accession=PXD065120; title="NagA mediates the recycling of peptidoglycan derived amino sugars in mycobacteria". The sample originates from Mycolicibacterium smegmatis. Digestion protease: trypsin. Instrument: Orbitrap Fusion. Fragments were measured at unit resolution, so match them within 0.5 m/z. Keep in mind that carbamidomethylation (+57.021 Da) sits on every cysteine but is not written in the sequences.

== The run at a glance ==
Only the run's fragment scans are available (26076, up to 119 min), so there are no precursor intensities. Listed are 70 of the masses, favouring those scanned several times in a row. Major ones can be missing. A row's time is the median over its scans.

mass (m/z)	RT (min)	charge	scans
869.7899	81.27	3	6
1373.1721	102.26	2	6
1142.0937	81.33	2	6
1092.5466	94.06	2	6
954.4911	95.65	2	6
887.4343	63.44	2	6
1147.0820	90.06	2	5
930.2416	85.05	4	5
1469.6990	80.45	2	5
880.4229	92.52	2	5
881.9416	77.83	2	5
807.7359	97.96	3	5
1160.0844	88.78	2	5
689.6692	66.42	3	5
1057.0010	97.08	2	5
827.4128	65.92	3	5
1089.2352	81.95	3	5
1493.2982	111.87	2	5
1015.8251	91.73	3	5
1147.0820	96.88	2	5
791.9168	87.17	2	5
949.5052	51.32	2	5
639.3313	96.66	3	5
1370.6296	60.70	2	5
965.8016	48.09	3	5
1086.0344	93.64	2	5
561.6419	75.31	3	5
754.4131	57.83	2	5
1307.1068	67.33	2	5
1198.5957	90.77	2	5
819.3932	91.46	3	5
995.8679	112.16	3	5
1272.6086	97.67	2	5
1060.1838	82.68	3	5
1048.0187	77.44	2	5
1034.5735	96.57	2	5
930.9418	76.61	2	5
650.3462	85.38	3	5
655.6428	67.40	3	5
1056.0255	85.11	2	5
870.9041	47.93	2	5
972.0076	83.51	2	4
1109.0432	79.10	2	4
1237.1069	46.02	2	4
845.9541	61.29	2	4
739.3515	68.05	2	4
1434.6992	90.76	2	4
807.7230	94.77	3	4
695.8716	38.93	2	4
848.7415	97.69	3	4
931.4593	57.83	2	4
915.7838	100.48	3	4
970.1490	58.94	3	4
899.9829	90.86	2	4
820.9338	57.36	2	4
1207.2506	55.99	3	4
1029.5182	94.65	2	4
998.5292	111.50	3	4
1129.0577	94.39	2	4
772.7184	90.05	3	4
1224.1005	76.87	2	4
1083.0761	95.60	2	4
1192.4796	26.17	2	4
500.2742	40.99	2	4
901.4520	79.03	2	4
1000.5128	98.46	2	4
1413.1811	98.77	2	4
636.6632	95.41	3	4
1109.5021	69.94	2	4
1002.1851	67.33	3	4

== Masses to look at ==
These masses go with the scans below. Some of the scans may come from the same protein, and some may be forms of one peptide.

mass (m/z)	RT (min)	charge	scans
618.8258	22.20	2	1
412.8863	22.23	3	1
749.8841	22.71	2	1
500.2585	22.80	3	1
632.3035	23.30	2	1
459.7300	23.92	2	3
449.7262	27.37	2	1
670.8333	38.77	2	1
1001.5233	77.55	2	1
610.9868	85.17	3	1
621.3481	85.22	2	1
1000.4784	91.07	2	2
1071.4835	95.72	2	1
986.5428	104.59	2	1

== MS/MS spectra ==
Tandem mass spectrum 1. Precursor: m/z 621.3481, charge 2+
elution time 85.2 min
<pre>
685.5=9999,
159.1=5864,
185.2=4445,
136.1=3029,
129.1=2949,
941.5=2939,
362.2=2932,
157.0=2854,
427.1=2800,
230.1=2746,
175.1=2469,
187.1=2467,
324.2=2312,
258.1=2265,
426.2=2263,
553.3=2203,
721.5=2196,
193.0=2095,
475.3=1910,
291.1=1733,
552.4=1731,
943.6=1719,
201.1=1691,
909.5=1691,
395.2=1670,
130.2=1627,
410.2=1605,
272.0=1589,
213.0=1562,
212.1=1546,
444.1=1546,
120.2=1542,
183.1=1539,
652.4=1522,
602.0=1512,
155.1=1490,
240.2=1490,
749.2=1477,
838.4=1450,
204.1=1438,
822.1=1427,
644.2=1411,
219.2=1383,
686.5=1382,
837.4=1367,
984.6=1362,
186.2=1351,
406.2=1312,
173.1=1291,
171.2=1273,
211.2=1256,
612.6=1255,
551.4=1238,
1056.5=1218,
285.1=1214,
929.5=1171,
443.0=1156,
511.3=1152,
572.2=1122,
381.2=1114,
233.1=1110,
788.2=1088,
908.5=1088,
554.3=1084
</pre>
Best hit: QEWLPLLASGK (confidence 99%)
Fragment assignments: 204.1 is y2 | 291.1 is y3 | 362.2 is y4 | 475.3 is y5 | 685.5 is y7 | 984.6 is y9 | 258.1 is b2 | 444.1 is b3 | 129.1 is y1-18 | 187.1 is y2-17 | 240.2 is b2-18 | 426.2 is b3-18 | 427.1 is b3-17 | 230.1 is a2 | 612.6 is p-18^2 | 159.1 is W immonium | 686.5 is y7 isotope

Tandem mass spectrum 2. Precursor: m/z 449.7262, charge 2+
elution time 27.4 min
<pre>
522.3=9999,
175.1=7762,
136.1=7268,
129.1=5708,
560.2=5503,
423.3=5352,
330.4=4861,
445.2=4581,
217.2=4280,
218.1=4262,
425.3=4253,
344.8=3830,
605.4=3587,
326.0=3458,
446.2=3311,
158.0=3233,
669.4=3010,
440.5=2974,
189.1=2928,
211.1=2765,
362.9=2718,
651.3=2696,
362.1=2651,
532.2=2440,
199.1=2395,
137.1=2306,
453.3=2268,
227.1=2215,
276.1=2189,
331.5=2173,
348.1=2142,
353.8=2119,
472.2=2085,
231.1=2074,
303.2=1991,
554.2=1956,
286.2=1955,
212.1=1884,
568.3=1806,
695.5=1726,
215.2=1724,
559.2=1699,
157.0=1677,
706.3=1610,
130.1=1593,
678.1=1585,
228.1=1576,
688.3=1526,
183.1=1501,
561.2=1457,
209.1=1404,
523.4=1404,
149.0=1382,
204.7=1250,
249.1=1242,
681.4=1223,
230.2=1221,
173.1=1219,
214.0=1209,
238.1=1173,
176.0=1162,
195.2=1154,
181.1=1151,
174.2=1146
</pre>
Best hit: GATM[Oxidation]VFTR (confidence 99%)
Fragment assignments: 175.1 is y1 | 276.1 is y2 | 423.3 is y3 | 522.3 is y4 | 669.4 is y5 | 129.1 is b2 | 230.2 is b3 | 651.3 is y5-18 | 523.4 is y4 isotope

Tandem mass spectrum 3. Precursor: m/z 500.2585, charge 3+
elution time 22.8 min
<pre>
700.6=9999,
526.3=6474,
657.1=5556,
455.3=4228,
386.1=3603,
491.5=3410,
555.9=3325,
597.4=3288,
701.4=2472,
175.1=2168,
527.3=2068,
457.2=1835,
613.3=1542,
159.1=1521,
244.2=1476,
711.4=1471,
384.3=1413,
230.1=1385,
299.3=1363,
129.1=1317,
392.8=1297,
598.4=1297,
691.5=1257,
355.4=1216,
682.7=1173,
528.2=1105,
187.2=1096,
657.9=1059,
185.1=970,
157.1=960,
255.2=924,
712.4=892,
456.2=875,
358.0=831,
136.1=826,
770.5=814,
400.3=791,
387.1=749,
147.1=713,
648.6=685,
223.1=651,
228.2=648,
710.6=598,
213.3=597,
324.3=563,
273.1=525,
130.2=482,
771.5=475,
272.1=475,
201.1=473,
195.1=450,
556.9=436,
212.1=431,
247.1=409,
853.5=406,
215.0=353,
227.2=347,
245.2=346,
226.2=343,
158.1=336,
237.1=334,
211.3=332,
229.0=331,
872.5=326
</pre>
Best hit: VSSDENRPLTGAPR (confidence 99%)
Fragment assignments: 175.1 is y1 | 272.1 is y2 | 400.3 is y4 | 711.4 is y7 | 491.5 is y9^2 | 555.9 is y10^2 | 613.3 is y11^2 | 657.1 is y12^2 | 700.6 is y13^2 | 187.2 is b2 | 157.1 is y1-18 | 255.2 is y2-17 | 597.4 is y6-17 | 691.5 is y13-18^2 | 159.1 is a2 | 598.4 is y6-17 isotope | 712.4 is y7 isotope

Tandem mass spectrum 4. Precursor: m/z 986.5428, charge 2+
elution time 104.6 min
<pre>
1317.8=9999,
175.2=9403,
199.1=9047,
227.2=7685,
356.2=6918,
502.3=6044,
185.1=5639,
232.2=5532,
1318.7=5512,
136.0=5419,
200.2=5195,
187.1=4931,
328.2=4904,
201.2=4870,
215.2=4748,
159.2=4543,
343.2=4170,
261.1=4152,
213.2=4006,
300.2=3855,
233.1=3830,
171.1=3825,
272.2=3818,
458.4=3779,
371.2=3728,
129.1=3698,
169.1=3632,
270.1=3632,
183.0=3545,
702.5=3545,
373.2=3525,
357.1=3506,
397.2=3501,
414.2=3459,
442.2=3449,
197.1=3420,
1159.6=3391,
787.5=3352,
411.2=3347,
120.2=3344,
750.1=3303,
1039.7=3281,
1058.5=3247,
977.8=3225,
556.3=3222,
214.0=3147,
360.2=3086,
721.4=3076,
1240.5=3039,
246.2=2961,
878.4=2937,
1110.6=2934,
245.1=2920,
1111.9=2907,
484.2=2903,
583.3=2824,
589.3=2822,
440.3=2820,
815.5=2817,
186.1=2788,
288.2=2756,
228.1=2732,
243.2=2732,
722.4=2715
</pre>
Best hit: ILEIGEGTTEVQLMLIGR (confidence 99%)
Fragment assignments: 175.2 is y1 | 232.2 is y2 | 458.4 is y4 | 589.3 is y5 | 702.5 is y6 | 1058.5 is y9 | 1159.6 is y10 | 1317.8 is y12 | 227.2 is b2 | 356.2 is b3 | 440.3 is y4-18 | 199.1 is a2 | 328.2 is a3 | 977.8 is p-18^2 | 1318.7 is y12 isotope

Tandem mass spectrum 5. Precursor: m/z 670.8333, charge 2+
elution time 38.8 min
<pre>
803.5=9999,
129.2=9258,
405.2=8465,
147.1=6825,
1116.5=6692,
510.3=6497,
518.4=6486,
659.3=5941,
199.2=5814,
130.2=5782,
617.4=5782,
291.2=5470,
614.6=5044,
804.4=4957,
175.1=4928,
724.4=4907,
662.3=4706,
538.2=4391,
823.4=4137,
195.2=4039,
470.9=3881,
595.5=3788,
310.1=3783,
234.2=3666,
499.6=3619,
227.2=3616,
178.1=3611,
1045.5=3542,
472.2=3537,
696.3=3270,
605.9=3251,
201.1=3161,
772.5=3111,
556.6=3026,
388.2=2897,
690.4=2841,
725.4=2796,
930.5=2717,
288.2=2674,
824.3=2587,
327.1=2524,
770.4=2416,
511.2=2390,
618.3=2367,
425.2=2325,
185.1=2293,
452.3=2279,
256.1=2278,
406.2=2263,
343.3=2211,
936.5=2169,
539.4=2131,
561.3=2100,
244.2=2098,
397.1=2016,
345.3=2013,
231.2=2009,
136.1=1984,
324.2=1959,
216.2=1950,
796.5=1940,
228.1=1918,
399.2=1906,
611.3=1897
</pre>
Best hit: LDDGHWVINGSK (confidence 99%)
Fragment assignments: 147.1 is y1 | 234.2 is y2 | 291.2 is y3 | 405.2 is y4 | 518.4 is y5 | 617.4 is y6 | 803.5 is y7 | 470.9 is y8^2 | 538.2 is b5 | 724.4 is b6 | 823.4 is b7 | 936.5 is b8 | 216.2 is y2-18 | 388.2 is y4-17 | 327.1 is b3-17 | 201.1 is a2 | 510.3 is a5 | 406.2 is y4 isotope | 539.4 is b5 isotope | 618.3 is y6 isotope | 725.4 is b6 isotope | 804.4 is y7 isotope | 824.3 is b7 isotope

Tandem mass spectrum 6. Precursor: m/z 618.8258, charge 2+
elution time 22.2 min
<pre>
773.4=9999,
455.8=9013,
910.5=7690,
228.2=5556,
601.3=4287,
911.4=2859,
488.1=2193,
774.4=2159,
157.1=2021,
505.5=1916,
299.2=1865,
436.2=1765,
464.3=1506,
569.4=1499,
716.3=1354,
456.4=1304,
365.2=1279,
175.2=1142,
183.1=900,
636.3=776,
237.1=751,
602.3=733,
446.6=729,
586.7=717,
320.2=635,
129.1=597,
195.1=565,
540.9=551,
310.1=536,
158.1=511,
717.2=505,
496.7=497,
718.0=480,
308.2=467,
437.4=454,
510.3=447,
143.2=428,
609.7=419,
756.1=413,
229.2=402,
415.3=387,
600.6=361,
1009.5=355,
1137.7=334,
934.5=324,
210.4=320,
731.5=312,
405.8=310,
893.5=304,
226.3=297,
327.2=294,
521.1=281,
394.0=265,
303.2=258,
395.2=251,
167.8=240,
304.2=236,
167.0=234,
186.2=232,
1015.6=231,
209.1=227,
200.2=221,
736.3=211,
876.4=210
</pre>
Best hit: VGAVHGDLGQGAR (confidence 99%)
Fragment assignments: 175.2 is y1 | 303.2 is y3 | 601.3 is y6 | 716.3 is y7 | 773.4 is y8 | 910.5 is y9 | 455.8 is y9^2 | 1009.5 is y10 | 505.5 is y10^2 | 540.9 is y11^2 | 1137.7 is y12 | 569.4 is y12^2 | 157.1 is b2 | 228.2 is b3 | 327.2 is b4 | 464.3 is b5 | 636.3 is b7 | 934.5 is b10 | 893.5 is y9-17 | 731.5 is b8-18 | 129.1 is a2 | 200.2 is a3 | 299.2 is a4 | 436.2 is a5 | 602.3 is y6 isotope | 717.2 is y7 isotope | 774.4 is y8 isotope | 911.4 is y9 isotope

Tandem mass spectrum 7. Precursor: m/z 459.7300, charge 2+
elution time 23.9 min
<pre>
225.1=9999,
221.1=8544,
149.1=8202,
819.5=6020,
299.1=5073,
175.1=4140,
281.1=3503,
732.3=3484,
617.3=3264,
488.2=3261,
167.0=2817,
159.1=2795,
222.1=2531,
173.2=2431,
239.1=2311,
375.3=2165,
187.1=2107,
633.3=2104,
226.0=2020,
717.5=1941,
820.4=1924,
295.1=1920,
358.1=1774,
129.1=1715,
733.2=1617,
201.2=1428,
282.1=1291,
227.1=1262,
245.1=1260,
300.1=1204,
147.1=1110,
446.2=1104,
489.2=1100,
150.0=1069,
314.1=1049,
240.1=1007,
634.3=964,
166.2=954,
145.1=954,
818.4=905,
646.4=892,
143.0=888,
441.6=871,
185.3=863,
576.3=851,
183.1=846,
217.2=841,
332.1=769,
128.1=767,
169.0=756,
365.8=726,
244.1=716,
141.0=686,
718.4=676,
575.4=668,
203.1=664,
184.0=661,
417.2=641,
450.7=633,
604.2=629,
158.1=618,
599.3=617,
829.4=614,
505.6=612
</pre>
Best hit: VSDELAER (confidence 99%)
Fragment assignments: 175.1 is y1 | 375.3 is y3 | 488.2 is y4 | 617.3 is y5 | 732.3 is y6 | 819.5 is y7 | 187.1 is b2 | 158.1 is y1-17 | 599.3 is y5-18 | 169.0 is b2-18 | 159.1 is a2 | 450.7 is p-18^2 | 489.2 is y4 isotope | 733.2 is y6 isotope | 820.4 is y7 isotope

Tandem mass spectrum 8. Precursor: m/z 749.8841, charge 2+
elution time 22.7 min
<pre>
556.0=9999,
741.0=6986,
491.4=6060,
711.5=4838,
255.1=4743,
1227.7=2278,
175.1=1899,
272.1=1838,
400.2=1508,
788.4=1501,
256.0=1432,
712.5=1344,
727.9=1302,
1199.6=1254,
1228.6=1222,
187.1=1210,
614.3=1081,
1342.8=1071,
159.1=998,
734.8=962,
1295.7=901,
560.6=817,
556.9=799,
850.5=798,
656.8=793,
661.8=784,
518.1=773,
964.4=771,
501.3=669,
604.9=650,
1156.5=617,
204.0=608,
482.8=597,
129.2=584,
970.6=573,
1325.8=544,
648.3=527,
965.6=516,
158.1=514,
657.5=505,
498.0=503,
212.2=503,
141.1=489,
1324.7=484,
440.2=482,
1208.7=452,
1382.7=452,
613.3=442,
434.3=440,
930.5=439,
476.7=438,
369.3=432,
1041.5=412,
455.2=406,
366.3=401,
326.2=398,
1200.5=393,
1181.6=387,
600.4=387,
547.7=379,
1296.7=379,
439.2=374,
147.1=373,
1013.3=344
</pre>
Same neutral mass as scan 3, at another charge and at about the same time. The peaks in common include that scan's y1, y2, y4, y7, y9^2, y10^2, y11^2 and y12^2.
Best hit: VSSDENRPLTGAPR (confidence 99%)
Fragment assignments: 175.1 is y1 | 272.1 is y2 | 400.2 is y4 | 501.3 is y5 | 614.3 is y6 | 711.5 is y7 | 491.4 is y9^2 | 556.0 is y10^2 | 613.3 is y11^2 | 656.8 is y12^2 | 187.1 is b2 | 518.1 is b5 | 788.4 is b7 | 1156.5 is b11 | 1227.7 is b12 | 1324.7 is b13 | 158.1 is y1-17 | 255.1 is y2-17 | 326.2 is y3-17 | 850.5 is y8-17 | 964.4 is y9-17 | 1208.7 is y11-17 | 1295.7 is y12-17 | 1382.7 is y13-17 | 159.1 is a2 | 1199.6 is a12 | 741.0 is p-18^2 | 712.5 is y7 isotope | 965.6 is y9-17 isotope | 1228.6 is b12 isotope

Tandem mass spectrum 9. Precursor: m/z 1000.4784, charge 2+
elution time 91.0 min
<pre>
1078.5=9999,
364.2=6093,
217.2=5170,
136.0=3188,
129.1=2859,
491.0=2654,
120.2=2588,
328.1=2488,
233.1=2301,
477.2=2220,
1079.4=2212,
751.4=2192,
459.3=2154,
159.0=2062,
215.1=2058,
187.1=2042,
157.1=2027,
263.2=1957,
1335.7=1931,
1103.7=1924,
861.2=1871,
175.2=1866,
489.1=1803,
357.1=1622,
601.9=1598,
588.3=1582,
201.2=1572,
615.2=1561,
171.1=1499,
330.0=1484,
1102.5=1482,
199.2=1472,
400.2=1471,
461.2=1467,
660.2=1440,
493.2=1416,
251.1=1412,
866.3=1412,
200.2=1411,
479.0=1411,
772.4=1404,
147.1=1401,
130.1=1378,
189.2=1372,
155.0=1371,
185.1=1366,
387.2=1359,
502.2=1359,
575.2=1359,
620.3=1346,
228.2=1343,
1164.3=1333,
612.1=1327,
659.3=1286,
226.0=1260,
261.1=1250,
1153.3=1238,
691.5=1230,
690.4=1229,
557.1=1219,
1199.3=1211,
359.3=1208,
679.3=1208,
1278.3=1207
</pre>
Best hit: TDFLSTGSLPDDYEQLAK (confidence 99%)
Fragment assignments: 147.1 is y1 | 588.3 is y5 | 751.4 is y6 | 1078.5 is y9 | 1335.7 is y12 | 217.2 is b2 | 364.2 is b3 | 477.2 is b4 | 129.1 is y1-18 | 199.2 is b2-18 | 189.2 is a2 | 459.3 is y4 or b4-18 | 120.2 is F immonium | 136.0 is Y immonium | 1079.4 is y9 isotope

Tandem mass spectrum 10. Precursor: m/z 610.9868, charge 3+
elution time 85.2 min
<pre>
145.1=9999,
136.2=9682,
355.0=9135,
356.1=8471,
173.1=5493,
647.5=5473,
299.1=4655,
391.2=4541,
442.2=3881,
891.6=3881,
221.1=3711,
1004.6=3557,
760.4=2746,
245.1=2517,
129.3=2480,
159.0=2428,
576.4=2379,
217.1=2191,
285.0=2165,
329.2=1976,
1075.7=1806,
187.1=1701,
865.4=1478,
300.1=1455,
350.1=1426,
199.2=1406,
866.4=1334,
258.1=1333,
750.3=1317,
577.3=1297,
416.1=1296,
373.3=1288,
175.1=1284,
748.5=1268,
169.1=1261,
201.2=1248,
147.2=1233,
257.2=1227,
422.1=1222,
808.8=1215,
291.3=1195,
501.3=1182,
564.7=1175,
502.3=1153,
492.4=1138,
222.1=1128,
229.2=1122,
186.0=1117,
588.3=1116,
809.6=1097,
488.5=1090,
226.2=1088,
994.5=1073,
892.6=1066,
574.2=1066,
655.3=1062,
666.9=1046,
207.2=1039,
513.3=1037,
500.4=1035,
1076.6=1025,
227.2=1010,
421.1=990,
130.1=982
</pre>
Best hit: TAYYDAAALMLAGKPFK (confidence 99%)
Fragment assignments: 147.2 is y1 | 391.2 is y3 | 576.4 is y5 | 647.5 is y6 | 760.4 is y7 | 891.6 is y8 | 1004.6 is y9 | 1075.7 is y10 | 666.9 is y13^2 | 748.5 is y14^2 | 865.4 is y16^2 | 173.1 is b2 | 501.3 is y4-18 | 145.1 is a2 | 136.2 is Y immonium | 892.6 is y8 isotope | 1076.6 is y10 isotope

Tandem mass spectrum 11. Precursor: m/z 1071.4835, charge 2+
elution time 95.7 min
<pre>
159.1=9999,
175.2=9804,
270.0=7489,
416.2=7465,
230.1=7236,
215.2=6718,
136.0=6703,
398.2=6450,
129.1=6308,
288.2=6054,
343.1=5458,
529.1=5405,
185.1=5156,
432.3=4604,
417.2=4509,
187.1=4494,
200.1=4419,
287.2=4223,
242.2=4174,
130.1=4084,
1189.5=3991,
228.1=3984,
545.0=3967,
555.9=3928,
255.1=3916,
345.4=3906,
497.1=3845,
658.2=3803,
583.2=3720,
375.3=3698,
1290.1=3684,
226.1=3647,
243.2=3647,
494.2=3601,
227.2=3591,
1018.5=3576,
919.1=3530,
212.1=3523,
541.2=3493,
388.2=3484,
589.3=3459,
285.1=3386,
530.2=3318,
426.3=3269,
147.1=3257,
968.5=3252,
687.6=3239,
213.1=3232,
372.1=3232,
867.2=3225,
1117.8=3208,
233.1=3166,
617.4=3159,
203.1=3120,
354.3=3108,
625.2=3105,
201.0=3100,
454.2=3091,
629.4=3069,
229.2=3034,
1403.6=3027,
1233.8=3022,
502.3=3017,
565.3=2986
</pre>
Best hit: DATQIFGGYGFM[Oxidation]NEYSVAR (confidence 90%)
Fragment assignments: 175.2 is y1 | 345.4 is y3 | 432.3 is y4 | 1189.5 is y10 | 187.1 is b2 | 288.2 is b3 | 416.2 is b4 | 529.1 is b5 | 228.1 is y2-18 | 398.2 is b4-18 | 159.1 is a2 | 136.0 is Y immonium

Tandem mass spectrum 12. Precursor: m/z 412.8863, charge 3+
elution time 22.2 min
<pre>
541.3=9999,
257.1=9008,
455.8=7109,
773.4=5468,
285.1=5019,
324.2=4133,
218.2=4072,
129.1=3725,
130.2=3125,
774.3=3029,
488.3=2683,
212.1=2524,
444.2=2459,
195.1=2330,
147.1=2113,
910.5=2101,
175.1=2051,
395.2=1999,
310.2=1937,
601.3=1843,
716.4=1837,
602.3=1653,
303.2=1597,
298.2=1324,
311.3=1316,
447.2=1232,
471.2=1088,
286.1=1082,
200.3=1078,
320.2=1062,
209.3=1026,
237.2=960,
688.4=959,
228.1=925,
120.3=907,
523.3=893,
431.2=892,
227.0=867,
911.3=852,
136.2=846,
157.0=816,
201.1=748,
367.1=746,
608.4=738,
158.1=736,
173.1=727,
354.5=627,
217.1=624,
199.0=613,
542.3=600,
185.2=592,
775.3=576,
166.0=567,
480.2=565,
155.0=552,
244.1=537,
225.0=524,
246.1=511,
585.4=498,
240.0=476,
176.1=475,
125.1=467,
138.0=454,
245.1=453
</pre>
Same neutral mass as scan 6, in a different charge state and at about the same time. Shared peaks include that scan's b3, y1, y3, y6, y7, y8, y9 and y9^2.
Best hit: VGAVHGDLGQGAR (confidence 99%)
Fragment assignments: 175.1 is y1 | 246.1 is y2 | 303.2 is y3 | 431.2 is y4 | 488.3 is y5 | 601.3 is y6 | 716.4 is y7 | 773.4 is y8 | 910.5 is y9 | 455.8 is y9^2 | 228.1 is b3 | 285.1 is y3-18 | 471.2 is y5-17 | 129.1 is a2 | 200.3 is a3 | 774.3 is y8 isotope | 911.3 is y9 isotope

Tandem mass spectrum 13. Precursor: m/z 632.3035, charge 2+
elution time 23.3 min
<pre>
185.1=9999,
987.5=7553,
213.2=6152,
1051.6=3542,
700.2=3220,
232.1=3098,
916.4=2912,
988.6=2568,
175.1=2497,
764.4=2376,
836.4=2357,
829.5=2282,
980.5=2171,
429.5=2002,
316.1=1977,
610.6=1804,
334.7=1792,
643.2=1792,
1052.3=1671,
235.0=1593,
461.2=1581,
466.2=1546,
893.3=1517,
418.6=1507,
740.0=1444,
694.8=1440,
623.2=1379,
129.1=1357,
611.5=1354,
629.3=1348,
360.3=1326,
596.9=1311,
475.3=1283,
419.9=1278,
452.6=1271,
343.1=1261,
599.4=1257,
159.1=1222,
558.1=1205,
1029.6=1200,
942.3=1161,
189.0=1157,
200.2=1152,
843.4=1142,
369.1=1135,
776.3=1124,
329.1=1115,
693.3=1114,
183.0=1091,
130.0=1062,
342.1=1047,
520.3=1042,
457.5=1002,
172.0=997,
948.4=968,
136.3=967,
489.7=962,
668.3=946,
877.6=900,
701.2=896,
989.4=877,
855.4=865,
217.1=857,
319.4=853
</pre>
Best hit: LVASEAAM[Oxidation]DNAR (confidence 99%)
Fragment assignments: 175.1 is y1 | 360.3 is y3 | 475.3 is y4 | 693.3 is y6 | 764.4 is y7 | 893.3 is y8 | 980.5 is y9 | 1051.6 is y10 | 213.2 is b2 | 185.1 is a2 | 623.2 is p-18^2

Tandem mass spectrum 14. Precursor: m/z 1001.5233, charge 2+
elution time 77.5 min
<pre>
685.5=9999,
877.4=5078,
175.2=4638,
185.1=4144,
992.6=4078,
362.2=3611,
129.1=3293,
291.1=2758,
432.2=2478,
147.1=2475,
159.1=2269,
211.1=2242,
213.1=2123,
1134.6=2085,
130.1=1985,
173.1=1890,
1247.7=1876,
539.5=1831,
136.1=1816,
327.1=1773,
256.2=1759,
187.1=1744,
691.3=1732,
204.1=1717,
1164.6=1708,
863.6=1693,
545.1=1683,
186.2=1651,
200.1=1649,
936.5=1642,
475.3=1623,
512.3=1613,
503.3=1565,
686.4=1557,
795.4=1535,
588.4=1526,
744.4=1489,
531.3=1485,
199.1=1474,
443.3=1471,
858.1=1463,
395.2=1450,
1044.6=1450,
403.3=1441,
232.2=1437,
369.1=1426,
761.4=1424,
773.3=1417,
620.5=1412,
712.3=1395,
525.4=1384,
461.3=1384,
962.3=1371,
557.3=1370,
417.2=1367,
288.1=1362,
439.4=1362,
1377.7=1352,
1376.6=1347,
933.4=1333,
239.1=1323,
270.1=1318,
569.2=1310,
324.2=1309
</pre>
Compared with scan 1, the neutral mass is about 760.35 Da heavier. Shared peaks include that scan's y2, y4, y5 and y7.
Best hit: FGNDAQKQEWLPLLASGK (confidence 99%)
Fragment assignments: 147.1 is y1 | 204.1 is y2 | 362.2 is y4 | 475.3 is y5 | 588.4 is y6 | 685.5 is y7 | 557.3 is y10^2 | 761.4 is b7 | 129.1 is y1-18 | 417.2 is b4-17 | 744.4 is b7-17 | 187.1 is y2-17 or b2-18 | 291.1 is y3 or a3 | 992.6 is p-18^2 | 159.1 is W immonium | 686.4 is y7 isotope

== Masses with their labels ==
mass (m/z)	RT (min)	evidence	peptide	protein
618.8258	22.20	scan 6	VGAVHGDLGQGAR	rhlE
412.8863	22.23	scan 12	VGAVHGDLGQGAR	rhlE
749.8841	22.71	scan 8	VSSDENRPLTGAPR	rhlE
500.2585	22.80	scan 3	VSSDENRPLTGAPR	rhlE
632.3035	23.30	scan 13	LVASEAAM[Oxidation]DNAR	Acyl-CoA dehydrogenase FadE19 (I7GDZ5)
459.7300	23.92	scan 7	VSDELAER	rhlE
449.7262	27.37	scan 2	GATM[Oxidation]VFTR	rhlE
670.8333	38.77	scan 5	LDDGHWVINGSK	Acyl-CoA dehydrogenase FadE19 (I7GDZ5)
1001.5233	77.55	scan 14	FGNDAQKQEWLPLLASGK	Acyl-CoA dehydrogenase FadE19 (I7GDZ5)
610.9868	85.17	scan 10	TAYYDAAALMLAGKPFK	Acyl-CoA dehydrogenase FadE19 (I7GDZ5)
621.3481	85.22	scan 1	QEWLPLLASGK	Acyl-CoA dehydrogenase FadE19 (I7GDZ5)
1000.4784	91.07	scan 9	TDFLSTGSLPDDYEQLAK	Acyl-CoA dehydrogenase FadE19 (I7GDZ5)
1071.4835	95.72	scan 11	DATQIFGGYGFM[Oxidation]NEYSVAR	Acyl-CoA dehydrogenase FadE19 (I7GDZ5)
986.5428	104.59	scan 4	ILEIGEGTTEVQLMLIGR	Acyl-CoA dehydrogenase FadE19 (I7GDZ5)

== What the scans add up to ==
- Scans 1, 4, 5, 9, 10, 11, 13 and 14: 8 peptides of Acyl-CoA dehydrogenase FadE19 (MSMEI_4598, I7GDZ5). These scans cover residues 2-19, 106-123, 148-159, 305-321, 329-359 and 366-383 of its 387 residues.
- Scans 2, 3, 6, 7, 8 and 12: 4 peptides of RNA helicase (rhlE, I7G5C3). These scans cover residues 80-93, 270-277, 285-292 and 296-308 of its 514 residues.